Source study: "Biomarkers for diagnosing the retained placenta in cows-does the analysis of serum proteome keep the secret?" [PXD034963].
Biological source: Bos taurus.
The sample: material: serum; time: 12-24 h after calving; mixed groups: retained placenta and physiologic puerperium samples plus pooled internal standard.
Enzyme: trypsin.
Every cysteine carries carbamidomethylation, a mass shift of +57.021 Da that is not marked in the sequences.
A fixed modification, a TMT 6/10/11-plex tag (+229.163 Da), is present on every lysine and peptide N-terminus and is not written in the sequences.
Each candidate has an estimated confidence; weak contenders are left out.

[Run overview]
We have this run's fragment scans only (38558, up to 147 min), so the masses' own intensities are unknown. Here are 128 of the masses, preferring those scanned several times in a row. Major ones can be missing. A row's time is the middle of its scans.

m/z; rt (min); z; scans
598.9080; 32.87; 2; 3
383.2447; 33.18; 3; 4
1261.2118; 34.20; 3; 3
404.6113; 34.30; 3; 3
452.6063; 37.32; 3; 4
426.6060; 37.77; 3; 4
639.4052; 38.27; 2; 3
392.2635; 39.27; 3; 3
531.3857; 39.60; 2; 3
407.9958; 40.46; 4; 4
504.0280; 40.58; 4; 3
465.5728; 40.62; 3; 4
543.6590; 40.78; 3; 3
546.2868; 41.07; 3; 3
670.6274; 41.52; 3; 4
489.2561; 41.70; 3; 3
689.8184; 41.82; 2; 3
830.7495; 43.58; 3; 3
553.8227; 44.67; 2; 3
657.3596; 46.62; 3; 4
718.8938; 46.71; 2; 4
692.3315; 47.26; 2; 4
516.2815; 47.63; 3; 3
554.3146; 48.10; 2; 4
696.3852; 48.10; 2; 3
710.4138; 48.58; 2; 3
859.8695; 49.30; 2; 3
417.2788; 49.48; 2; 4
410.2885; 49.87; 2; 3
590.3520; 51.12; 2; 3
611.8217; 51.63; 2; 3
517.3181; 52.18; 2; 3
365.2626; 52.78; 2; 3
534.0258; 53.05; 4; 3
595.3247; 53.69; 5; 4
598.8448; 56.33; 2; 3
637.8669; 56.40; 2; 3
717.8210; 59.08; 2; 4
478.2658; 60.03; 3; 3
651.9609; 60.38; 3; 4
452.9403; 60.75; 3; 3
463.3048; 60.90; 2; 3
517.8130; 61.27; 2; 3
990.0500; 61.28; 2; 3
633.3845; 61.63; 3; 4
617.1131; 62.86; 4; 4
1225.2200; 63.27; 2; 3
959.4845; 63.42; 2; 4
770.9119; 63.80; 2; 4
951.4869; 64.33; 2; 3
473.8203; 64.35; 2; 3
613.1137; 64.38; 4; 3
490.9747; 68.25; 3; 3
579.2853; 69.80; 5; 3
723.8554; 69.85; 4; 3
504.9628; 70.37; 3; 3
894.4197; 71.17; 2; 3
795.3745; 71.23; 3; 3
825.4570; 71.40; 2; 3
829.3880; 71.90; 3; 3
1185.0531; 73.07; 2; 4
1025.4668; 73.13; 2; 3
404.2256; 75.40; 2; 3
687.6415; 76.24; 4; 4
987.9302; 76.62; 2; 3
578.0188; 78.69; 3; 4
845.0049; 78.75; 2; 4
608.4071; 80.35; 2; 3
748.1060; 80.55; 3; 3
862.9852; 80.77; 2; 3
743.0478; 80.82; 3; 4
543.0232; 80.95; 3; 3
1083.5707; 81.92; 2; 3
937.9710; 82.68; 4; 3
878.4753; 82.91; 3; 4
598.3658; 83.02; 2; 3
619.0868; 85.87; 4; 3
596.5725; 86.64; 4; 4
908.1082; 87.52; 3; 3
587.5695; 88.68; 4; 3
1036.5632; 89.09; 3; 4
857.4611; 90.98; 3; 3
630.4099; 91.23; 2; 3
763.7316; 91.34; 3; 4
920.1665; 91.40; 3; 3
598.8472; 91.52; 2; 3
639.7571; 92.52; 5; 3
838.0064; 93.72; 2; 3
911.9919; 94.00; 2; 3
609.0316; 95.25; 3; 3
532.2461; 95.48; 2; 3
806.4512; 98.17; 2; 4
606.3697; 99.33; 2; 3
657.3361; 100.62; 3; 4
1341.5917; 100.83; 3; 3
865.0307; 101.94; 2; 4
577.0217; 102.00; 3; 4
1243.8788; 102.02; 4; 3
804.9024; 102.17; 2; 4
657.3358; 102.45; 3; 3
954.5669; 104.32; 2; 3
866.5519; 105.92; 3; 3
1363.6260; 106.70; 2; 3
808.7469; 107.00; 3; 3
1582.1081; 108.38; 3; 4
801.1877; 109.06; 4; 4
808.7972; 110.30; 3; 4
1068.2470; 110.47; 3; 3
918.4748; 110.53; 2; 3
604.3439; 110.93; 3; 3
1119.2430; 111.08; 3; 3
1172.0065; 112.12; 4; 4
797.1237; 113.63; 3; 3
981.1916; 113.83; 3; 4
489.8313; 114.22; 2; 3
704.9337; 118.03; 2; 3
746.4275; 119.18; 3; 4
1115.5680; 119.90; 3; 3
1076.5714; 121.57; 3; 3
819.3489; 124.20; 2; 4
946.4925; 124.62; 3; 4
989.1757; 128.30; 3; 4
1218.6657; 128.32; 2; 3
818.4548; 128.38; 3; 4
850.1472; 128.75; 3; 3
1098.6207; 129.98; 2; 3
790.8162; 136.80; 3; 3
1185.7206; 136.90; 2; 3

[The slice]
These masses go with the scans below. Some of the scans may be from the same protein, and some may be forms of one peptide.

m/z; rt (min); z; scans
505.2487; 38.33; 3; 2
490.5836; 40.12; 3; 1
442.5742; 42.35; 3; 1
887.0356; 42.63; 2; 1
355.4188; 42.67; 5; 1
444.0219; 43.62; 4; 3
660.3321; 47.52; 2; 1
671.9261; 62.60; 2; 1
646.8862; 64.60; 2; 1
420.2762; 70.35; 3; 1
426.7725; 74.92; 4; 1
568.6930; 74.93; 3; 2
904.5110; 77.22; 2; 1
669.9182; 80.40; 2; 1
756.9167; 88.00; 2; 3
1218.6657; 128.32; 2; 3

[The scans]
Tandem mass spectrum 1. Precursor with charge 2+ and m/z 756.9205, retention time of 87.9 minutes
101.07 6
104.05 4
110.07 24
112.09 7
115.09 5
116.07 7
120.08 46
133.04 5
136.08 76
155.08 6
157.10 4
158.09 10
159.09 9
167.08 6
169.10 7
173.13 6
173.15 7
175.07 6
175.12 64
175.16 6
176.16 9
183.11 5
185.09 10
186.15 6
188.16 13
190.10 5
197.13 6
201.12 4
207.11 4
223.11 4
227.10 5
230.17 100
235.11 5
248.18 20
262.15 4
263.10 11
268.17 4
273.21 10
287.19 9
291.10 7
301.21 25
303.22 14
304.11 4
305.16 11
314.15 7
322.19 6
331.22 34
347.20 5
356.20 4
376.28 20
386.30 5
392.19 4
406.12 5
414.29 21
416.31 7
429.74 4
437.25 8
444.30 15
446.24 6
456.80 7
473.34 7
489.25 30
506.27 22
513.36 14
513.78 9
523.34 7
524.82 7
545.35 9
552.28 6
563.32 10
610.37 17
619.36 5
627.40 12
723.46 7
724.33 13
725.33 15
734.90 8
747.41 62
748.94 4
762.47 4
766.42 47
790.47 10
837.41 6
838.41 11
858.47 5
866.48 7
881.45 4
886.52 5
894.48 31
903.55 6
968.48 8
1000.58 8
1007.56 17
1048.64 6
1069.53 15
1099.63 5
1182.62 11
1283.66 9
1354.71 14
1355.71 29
Call: TITSDFIPSFR [very strong]
Interpreted peaks: imm. R-NH3 112.09, imm. F 120.08, y1-NH3 158.09, y1 175.12, cleaved tag 230.17, a1 303.22, int. TSD 304.11, y2-NH3 305.16, y2 322.19, b1 331.22, y3-NH3 392.19, a2 416.31, b2 444.30, y4-NH3 489.25, y4 506.27, b3 545.35, y5 619.36, b5 747.41, y6 766.42, a6 866.48, y7 881.45, b6 894.48, y8 968.48, b7 1007.56, y9 1069.53, y10 1182.62

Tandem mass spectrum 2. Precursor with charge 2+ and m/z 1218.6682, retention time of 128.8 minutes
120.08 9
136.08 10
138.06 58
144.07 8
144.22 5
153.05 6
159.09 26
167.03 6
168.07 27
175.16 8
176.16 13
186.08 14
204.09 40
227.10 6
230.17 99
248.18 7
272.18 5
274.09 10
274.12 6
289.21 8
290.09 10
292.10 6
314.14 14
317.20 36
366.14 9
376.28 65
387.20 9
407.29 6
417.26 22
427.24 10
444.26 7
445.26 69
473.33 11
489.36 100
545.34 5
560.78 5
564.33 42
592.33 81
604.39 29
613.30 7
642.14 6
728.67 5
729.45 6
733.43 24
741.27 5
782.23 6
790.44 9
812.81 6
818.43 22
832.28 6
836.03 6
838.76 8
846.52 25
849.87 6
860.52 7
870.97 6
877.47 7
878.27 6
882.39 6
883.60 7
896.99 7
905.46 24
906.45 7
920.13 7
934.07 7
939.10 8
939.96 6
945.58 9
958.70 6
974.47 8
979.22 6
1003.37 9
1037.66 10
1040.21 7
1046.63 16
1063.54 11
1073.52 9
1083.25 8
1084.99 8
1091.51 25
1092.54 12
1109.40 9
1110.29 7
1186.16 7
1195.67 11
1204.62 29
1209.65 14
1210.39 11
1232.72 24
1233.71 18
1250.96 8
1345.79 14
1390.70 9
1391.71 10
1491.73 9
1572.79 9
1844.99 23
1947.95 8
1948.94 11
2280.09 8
Call: SQFPESWLWTVIEDLK [very strong]
Interpreted peaks: imm. F 120.08, imm. W 159.09, int. PE 227.10, cleaved tag 230.17, int. SW 274.12, a1 289.21, int. PES 314.14, b1 317.20, y1 376.28, int. SWL 387.20, a2 417.26, b2-H2O 427.24, b2 445.26, y2 489.36, a3 564.33, b3 592.33, y3 604.39, int. PESWL 613.30, y4 733.43, a5 790.44, b5 818.43, y5 846.52, b6 905.46, y6 945.58, y7 1046.63, b7-H2O 1073.52, b8 1204.62, precursor-H2O²⁺ 1209.65, y8 1232.72, y9 1345.79, b9 1390.70, b9+i 1391.71, b10 1491.73, b11-H2O 1572.79, y13 1844.99, b14 1947.95

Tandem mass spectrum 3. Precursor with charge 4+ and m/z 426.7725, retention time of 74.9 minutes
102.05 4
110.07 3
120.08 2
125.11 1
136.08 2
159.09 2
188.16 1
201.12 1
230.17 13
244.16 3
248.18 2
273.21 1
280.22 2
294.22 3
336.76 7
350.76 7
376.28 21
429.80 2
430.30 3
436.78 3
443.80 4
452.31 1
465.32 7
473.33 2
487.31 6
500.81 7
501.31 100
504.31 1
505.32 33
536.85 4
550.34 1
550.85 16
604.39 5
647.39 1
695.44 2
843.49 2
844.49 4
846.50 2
Call: KIWDVVEK [very strong]
Interpreted peaks: imm. E 102.05, imm. W 159.09, cleaved tag 230.17, y2-H2O²⁺ 244.16, b1²⁺ 294.22, b2²⁺ 350.76, y1 376.28, b3²⁺ 443.80, y2-H2O 487.31, b4²⁺ 501.31, y2 505.32, b5²⁺ 550.85, y3 604.39

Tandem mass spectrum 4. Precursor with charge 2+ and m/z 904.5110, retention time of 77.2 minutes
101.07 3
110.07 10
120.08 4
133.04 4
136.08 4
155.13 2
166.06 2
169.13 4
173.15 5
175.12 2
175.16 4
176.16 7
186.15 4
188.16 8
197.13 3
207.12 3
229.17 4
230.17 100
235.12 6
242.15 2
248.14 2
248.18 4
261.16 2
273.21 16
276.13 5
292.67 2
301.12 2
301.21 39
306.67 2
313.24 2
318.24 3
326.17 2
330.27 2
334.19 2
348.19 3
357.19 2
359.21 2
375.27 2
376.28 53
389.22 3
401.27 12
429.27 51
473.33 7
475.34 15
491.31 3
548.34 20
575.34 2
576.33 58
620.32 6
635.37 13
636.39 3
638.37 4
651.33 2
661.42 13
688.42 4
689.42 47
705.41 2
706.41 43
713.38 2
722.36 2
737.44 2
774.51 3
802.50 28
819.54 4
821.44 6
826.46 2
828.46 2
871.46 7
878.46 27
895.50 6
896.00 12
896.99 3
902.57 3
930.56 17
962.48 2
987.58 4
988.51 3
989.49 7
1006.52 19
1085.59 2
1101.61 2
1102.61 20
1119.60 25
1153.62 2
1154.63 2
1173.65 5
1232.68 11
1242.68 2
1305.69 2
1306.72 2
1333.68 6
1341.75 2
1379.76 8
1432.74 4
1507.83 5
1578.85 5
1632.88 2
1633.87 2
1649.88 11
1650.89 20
Call: AQFILQGDACVK [very strong]
Interpreted peaks: imm. Q 101.07, imm. F 120.08, imm. C(cam) 133.04, cleaved tag 230.17, int. LQ 242.15, int. QF-CO 248.14, int. FI 261.16, a1 273.21, int. QF 276.13, int. QGD 301.12, b1 301.21, y1 376.28, int. QFI 389.22, a2 401.27, b2 429.27, y2 475.34, a3 548.34, b3 576.33, y3 635.37, a4 661.42, b4 689.42, y4 706.41, a5 774.51, b5 802.50, y5 821.44, y6 878.46, precursor-H2O²⁺ 895.50, precursor-NH3²⁺ 896.00, a6 902.57, b6 930.56, b7 987.58, y7-H2O 988.51, y7-NH3 989.49, y7 1006.52, b8-NH3 1085.59, b8 1102.61, y8 1119.60, b9 1173.65, y9 1232.68, b10 1333.68, y10 1379.76, b11 1432.74, y11 1507.83

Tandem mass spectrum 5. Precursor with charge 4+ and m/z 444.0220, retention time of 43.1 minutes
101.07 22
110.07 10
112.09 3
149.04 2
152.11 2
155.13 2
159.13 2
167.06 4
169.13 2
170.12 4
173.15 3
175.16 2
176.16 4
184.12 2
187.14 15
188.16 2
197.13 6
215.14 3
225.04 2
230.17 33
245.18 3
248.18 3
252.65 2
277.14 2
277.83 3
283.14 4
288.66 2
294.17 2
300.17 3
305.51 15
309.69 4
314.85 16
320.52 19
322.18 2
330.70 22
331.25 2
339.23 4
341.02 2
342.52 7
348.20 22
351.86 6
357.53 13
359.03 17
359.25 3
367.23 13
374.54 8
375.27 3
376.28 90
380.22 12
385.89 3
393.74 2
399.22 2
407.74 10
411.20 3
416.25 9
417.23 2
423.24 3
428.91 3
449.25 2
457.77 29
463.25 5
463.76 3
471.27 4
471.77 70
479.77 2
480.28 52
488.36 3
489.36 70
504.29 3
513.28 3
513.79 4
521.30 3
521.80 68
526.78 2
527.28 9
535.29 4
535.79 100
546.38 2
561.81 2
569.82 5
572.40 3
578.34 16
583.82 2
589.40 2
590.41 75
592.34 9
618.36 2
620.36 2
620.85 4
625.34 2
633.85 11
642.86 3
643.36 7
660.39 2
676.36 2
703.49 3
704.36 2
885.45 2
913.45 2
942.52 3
Call: HHRPGQQITLK [very strong]
Interpreted peaks: imm. Q 101.07, imm. H 110.07, imm. R-NH3 112.09, b1²⁺ 184.12, int. IT-CO 187.14, int. IT-H2O 197.13, int. IT 215.14, cleaved tag 230.17, y2²⁺ 245.18, b2²⁺ 252.65, int. PGQ 283.14, int. HR 294.17, b6³⁺ 314.85, b3-NH3²⁺ 322.18, b3²⁺ 330.70, a1 339.23, b7³⁺ 357.53, y1-NH3 359.25, b1 367.23, y1 376.28, b5-NH3²⁺ 399.22, b5²⁺ 407.74, int. PGQQ 411.20, b9³⁺ 428.91, b6-NH3²⁺ 463.25, b6²⁺ 471.77, y2 489.36, b2 504.29, b7-H2O²⁺ 526.78, b7-NH3²⁺ 527.28, b7²⁺ 535.79, y3-H2O 572.40, b8-NH3²⁺ 583.82, y3 590.41, b8²⁺ 592.34, b9-H2O²⁺ 633.85, b9²⁺ 642.86, b3-NH3 643.36, b3 660.39, y4 703.49, b6 942.52

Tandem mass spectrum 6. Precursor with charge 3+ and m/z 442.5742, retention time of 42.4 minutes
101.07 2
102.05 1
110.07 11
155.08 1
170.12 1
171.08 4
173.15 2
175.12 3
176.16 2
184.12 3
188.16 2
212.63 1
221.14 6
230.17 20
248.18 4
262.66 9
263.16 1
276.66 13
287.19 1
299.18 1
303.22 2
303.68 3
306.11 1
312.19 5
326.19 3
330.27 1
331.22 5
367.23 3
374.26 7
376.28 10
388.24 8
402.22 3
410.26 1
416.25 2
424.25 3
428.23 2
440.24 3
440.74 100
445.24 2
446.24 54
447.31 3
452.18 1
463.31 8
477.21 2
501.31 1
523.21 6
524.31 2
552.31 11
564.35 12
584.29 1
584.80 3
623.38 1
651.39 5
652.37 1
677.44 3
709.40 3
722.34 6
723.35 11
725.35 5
Call: TDPGEQAK + a sodium ion in place of a proton (+21.982 Da) (site open) [strong]
Interpreted peaks: imm. Q 101.07, int. PG 155.08, cleaved tag 230.17, a1 303.22, int. PGE[Cation:Na] 306.11, b1 331.22, y1 376.28, b2-H2O 428.23, y6²⁺ 440.74, b2 446.24, y2 447.31

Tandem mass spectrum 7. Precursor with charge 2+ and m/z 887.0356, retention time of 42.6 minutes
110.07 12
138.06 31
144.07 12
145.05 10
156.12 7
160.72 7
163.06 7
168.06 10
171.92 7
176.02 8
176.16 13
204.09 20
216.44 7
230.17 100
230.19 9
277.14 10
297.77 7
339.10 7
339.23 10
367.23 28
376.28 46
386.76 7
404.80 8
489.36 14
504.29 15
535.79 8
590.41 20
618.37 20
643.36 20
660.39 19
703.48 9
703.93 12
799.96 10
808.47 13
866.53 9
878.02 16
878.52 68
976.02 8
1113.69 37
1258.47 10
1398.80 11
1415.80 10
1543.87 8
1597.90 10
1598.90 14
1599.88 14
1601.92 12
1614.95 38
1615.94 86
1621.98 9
The same neutral mass as scan 5, at another charge and at about the same time. The peaks in common include scan 5's b1, b2, b3, b7²⁺, y1, y2, y3 and y4.
Call: HHRPGQQITLK [very strong]
Interpreted peaks: imm. H 110.07, cleaved tag 230.17, a1 339.23, b1 367.23, y1 376.28, y2 489.36, b2 504.29, b7²⁺ 535.79, y3 590.41, b3-NH3 643.36, b3 660.39, y4 703.48, y10²⁺ 703.93, precursor-NH3²⁺ 878.52, y8 1113.69

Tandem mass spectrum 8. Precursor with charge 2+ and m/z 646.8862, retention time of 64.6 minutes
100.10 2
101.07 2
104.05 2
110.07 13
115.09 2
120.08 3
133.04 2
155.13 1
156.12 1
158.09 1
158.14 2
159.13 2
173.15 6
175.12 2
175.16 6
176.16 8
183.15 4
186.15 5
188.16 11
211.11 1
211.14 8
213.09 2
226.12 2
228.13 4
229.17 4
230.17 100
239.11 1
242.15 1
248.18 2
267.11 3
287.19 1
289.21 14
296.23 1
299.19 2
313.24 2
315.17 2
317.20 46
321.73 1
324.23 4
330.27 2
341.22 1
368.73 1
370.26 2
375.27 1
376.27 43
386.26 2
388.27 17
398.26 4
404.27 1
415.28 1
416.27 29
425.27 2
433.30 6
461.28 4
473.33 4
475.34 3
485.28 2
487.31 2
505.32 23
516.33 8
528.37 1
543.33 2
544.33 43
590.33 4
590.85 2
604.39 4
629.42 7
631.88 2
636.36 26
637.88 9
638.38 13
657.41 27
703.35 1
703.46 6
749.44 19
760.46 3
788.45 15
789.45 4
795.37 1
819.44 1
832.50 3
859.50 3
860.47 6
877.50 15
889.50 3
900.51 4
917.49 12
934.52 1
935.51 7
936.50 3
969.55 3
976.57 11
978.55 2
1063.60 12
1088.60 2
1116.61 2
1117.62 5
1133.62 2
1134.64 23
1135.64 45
Call: SVQLMEK [very strong]
Interpreted peaks: imm. Q 101.07, imm. M 104.05, int. VQ 228.13, cleaved tag 230.17, int. QL 242.15, a1 289.21, b1 317.20, int. VQL 341.22, y1 376.27, a2 388.27, b2-H2O 398.26, b2 416.27, y2-H2O 487.31, y2 505.32, a3 516.33, b3 544.33, a4 629.42, y3 636.36, precursor-H2O²⁺ 637.88, precursor-NH3²⁺ 638.38, b4 657.41, y4 749.44, a5 760.46, b5 788.45, y5-NH3 860.47, y5 877.50, a6 889.50, b6 917.49, y6 976.57

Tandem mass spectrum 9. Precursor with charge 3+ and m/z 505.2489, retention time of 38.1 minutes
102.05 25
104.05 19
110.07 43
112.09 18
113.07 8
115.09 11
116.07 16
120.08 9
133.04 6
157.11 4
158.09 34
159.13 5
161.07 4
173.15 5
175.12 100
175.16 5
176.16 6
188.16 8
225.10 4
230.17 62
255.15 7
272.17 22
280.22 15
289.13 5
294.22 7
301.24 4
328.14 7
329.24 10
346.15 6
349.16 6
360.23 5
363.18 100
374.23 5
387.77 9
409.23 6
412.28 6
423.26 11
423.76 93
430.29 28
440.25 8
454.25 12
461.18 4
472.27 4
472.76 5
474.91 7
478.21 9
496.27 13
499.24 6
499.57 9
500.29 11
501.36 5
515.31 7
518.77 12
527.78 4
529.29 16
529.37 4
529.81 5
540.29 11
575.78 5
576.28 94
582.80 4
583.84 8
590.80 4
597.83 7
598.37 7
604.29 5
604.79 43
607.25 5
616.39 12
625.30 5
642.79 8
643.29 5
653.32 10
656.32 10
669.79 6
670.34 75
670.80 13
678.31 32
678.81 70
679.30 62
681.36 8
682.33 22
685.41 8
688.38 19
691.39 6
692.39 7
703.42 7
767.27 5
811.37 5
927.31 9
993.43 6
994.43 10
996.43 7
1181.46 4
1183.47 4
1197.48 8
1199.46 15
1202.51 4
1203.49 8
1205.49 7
Call: KCCEDGMR [very strong]
Interpreted peaks: imm. E 102.05, imm. M 104.05, imm. R-NH3 112.09, imm. C(cam) 133.04, y1-H2O 157.11, y1-NH3 158.09, y1 175.12, cleaved tag 230.17, y2-NH3 289.13, b1²⁺ 294.22, y3-NH3 346.15, y3 363.18, b2²⁺ 374.23, b3²⁺ 454.25, y4-NH3 461.18, y4 478.21, precursor-H2O³⁺ 499.24, precursor-NH3³⁺ 499.57, b4²⁺ 518.77, b5²⁺ 576.28, b6²⁺ 604.79, y5 607.25, y6 767.27, y7 927.31

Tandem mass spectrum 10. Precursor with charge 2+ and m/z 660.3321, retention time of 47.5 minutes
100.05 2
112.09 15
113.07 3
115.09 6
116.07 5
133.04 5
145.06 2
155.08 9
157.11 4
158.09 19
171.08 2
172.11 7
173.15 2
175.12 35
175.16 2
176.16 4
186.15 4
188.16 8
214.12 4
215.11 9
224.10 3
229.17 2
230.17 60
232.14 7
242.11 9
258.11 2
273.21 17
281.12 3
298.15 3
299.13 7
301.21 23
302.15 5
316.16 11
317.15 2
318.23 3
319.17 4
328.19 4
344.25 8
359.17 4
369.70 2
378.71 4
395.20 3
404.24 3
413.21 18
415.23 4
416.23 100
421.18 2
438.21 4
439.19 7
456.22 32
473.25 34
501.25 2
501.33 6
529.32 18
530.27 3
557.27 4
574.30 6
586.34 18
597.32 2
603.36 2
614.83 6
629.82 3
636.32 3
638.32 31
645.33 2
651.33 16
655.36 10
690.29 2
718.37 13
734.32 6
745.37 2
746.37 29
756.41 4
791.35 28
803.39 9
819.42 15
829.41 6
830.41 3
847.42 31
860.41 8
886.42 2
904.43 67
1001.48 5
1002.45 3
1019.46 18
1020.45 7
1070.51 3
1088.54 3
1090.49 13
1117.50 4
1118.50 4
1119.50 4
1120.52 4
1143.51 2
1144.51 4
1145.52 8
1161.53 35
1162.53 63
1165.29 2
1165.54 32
Call: ADIGCTPGSGR [very strong]
Interpreted peaks: imm. R-NH3 112.09, imm. C(cam) 133.04, int. GS 145.06, int. PG 155.08, y1-H2O 157.11, y1-NH3 158.09, y1 175.12, y2-NH3 215.11, int. PGS-H2O 224.10, cleaved tag 230.17, y2 232.14, int. PGS 242.11, a1 273.21, int. PGSG 299.13, b1 301.21, y3-NH3 302.15, y3 319.17, y4-NH3 359.17, b2 416.23, y5-NH3 456.22, y5 473.25, a3 501.33, b3 529.32, y6 574.30, b4 586.34, precursor-H2O²⁺ 651.33, a5 718.37, y7 734.32, b5 746.37, y8 791.35, a6 819.42, b6-H2O 829.41, b6 847.42, y9-H2O 886.42, y9 904.43, b8 1001.48, y10 1019.46, b9-H2O 1070.51

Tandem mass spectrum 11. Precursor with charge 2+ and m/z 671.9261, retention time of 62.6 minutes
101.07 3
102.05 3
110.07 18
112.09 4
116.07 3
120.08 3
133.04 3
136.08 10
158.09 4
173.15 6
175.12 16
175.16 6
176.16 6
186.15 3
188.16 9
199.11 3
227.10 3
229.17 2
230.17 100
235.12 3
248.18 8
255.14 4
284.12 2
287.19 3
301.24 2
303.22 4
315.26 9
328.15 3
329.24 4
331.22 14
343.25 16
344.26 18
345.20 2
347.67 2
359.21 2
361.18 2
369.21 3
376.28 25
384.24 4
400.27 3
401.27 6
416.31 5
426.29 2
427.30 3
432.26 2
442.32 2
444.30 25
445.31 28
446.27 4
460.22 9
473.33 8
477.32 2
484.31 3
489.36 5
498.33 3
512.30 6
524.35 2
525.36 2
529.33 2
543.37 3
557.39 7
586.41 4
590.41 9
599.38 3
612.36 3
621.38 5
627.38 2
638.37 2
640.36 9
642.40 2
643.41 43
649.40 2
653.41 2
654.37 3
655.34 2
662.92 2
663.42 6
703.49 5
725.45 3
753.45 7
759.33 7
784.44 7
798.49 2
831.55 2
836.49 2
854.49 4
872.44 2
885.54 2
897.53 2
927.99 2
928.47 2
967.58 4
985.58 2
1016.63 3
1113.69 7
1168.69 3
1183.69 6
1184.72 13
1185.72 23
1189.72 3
Relative to scan 7, this peptide measures about 430.22 Da lighter. Shared peaks include that scan's y1, y2, y3 and y4.
Call: PGQQITLK [strong]
Interpreted peaks: imm. Q 101.07, cleaved tag 230.17, y1 376.28, b2 384.24, a3 484.31, y2 489.36, b3 512.30, y3 590.41, a4 612.36, b4 640.36, precursor-H2O²⁺ 662.92, precursor-NH3²⁺ 663.42, y4 703.49, a5 725.45, b5 753.45, y5 831.55, b6-H2O 836.49, b6 854.49, b7 967.58, y7 1016.63

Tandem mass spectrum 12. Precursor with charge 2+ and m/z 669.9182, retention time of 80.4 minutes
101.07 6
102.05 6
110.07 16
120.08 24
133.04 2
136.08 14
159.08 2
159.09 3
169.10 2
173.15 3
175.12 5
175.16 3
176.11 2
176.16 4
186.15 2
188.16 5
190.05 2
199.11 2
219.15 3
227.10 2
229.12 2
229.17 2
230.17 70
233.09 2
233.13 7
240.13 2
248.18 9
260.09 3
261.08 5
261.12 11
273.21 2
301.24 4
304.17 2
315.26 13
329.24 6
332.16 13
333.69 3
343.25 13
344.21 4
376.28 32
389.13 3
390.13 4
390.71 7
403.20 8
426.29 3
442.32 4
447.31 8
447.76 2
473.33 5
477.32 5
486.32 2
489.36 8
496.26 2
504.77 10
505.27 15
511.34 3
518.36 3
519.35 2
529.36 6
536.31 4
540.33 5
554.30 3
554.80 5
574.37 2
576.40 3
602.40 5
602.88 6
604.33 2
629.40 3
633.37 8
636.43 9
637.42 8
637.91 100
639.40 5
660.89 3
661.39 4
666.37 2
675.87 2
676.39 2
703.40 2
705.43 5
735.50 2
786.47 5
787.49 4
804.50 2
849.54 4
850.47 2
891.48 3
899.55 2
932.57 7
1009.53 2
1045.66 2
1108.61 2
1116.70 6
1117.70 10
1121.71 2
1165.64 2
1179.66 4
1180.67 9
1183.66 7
Call: LM[Oxidation]NVFLK [strong]
Interpreted peaks: imm. F 120.08, cleaved tag 230.17, a1 315.26, b1 343.25, y1 376.28, b2-CH4SO 426.29, y2 489.36, b3-CH4SO 540.33, b3 604.33, y3 636.43, precursor-CH4SO²⁺ 637.91, b4-CH4SO 639.40, b4 703.40, y4 735.50, b5-CH4SO 786.47, y5 849.54, b5 850.47, b6-CH4SO 899.55, y6-CH4SO 932.57

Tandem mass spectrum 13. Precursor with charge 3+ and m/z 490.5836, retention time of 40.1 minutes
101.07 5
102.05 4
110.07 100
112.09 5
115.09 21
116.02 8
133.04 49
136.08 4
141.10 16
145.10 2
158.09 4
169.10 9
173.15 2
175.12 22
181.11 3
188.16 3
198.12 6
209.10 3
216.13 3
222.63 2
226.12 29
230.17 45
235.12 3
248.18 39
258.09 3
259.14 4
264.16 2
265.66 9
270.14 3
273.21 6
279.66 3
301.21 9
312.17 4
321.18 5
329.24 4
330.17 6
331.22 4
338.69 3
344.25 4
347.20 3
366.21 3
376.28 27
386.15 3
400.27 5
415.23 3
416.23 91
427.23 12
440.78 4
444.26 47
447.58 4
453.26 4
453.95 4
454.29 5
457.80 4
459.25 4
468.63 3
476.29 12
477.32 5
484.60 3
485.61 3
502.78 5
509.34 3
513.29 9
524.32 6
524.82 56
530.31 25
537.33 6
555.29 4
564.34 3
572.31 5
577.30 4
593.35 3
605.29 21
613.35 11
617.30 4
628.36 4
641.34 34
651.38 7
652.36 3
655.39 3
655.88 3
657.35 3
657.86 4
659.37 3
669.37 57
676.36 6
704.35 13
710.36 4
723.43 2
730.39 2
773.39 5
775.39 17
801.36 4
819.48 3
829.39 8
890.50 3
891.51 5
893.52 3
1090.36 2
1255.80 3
Call: ADPQCPQPATR [very strong]
Interpreted peaks: imm. Q 101.07, imm. R-NH3 112.09, imm. C(cam) 133.04, y1-NH3 158.09, y1 175.12, y4²⁺ 222.63, cleaved tag 230.17, y2-NH3 259.14, int. PAT 270.14, a1 273.21, b1 301.21, y3-NH3 330.17, y3 347.20, int. PQC 386.15, b2 416.23, y4-NH3 427.23, y4 444.26, b3 513.29, y5-NH3 555.29, y5 572.31, a4 613.35, b4 641.34, y6 669.37, b5 801.36, y7 829.39

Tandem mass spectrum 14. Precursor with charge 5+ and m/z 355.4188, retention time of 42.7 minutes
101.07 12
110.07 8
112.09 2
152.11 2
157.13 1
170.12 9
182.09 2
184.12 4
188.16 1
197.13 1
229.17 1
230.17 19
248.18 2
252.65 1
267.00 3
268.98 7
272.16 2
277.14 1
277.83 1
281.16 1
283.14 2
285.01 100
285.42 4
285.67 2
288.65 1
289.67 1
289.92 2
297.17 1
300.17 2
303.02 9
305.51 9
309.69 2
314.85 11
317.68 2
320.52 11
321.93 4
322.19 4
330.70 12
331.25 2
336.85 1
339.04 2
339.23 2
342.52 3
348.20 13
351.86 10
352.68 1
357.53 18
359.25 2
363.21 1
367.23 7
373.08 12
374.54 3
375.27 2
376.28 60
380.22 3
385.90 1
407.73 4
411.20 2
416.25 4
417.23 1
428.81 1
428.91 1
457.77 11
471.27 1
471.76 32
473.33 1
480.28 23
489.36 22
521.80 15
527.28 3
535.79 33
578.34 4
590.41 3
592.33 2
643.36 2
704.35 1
The same neutral mass as scan 7, at another charge and at about the same time. The peaks in common include scan 7's b1, b7²⁺, y1, y2 and y3.
Call: HHRPGQQITLK [very strong]
Interpreted peaks: imm. Q 101.07, imm. H 110.07, imm. R-NH3 112.09, b1²⁺ 184.12, cleaved tag 230.17, b2²⁺ 252.65, b5³⁺ 272.16, int. PGQ 283.14, b6³⁺ 314.85, b3-NH3²⁺ 322.19, b3²⁺ 330.70, a1 339.23, b7³⁺ 357.53, y1-NH3 359.25, b1 367.23, y1 376.28, b5²⁺ 407.73, int. PGQQ 411.20, b9³⁺ 428.91, b6²⁺ 471.76, y2 489.36, b7-NH3²⁺ 527.28, b7²⁺ 535.79, y3 590.41, b8²⁺ 592.33, b3-NH3 643.36

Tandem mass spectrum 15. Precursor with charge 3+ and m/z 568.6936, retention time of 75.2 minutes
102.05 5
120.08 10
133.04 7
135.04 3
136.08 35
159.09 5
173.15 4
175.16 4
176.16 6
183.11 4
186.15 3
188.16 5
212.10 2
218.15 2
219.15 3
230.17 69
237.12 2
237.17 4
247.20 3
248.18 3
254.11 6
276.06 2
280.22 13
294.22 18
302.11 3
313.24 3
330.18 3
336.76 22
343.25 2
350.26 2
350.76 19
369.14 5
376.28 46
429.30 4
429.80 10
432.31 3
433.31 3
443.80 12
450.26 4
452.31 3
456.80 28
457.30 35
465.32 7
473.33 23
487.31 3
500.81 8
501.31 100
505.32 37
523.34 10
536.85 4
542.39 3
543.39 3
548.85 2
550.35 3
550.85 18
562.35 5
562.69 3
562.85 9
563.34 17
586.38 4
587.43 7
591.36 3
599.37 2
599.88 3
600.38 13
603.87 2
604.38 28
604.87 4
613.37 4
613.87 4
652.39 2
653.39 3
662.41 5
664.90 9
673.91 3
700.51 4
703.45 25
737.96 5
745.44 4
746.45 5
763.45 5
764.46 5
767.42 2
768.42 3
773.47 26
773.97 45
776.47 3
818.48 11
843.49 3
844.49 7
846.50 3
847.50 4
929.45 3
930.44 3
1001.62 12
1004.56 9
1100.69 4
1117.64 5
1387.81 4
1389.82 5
Same neutral mass as scan 3, in a different charge state and at about the same time. Shared peaks include that scan's b1²⁺, b2²⁺, b3²⁺, b4²⁺, b5²⁺, y1, y2 and y3.
Call: KIWDVVEK [very strong]
Interpreted peaks: imm. E 102.05, imm. W 159.09, cleaved tag 230.17, b1²⁺ 294.22, b2²⁺ 350.76, y1 376.28, b3²⁺ 443.80, y2-H2O 487.31, b4²⁺ 501.31, y2 505.32, b5²⁺ 550.85, precursor-H2O³⁺ 562.69, y3-H2O 586.38, b1 587.43, b6²⁺ 600.38, y3 604.38, b7²⁺ 664.90, b2 700.51, y4 703.45, y5 818.48, b4 1001.62, y6 1004.56, b5 1100.69, y7 1117.64

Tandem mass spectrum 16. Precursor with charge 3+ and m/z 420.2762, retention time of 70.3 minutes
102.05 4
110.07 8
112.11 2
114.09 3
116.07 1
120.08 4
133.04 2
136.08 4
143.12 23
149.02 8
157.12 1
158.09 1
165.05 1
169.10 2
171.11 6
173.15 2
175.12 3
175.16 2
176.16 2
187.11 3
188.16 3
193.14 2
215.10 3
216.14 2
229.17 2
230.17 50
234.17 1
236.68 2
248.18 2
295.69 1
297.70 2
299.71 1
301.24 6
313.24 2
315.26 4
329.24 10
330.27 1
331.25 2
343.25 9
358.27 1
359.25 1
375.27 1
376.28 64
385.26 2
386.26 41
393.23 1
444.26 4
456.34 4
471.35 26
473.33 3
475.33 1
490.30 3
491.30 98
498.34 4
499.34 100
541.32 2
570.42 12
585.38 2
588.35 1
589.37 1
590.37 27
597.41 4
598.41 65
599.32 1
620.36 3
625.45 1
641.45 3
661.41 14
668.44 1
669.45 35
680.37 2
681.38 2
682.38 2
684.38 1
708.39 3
Call: VGLVAVDK [very strong]
Interpreted peaks: int. GL-CO 143.12, int. GL 171.11, int. VD-CO 187.11, int. VD 215.10, cleaved tag 230.17, y3²⁺ 295.69, a1 301.24, b1 329.24, a2 358.27, y1-NH3 359.25, y1 376.28, b2 386.26, a3 471.35, y2 491.30, b3 499.34, a4 570.42, y3 590.37, b4 598.41, a5 641.45, y4 661.41, b5 669.45

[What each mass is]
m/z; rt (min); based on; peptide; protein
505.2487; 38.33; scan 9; KCCEDGMR; C3
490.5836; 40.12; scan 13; ADPQCPQPATR; C3
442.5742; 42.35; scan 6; TDPGEQAK plus a sodium ion in place of a proton (+21.982 Da), site not determined; C3
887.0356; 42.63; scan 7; HHRPGQQITLK; C3
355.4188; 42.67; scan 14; HHRPGQQITLK; C3
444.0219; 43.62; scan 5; HHRPGQQITLK; C3
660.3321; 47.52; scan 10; ADIGCTPGSGR; C3
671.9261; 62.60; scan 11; PGQQITLK; C3
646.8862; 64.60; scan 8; SVQLMEK; C3
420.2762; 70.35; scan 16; VGLVAVDK; C3
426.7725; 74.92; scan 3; KIWDVVEK; C3
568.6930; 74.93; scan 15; KIWDVVEK; C3
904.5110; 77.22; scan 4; AQFILQGDACVK; C3
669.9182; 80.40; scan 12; LM[Oxidation]NVFLK; C3
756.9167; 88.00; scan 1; TITSDFIPSFR; C3
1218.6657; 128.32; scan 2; SQFPESWLWTVIEDLK; C3

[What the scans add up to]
- Scans 1, 2, 3, 4, 5, 6, 7, 8, 9, 10, 11, 12, 13, 14, 15 and 16: 13 peptides of Complement C3 (C3, Q2UVX4). These scans cover residues 477-484, 518-528, 572-582, 591-598, 613-631, 656-666, 670-676, 690-697, 709-720, 763-778 and 789-795 of its 1661 residues.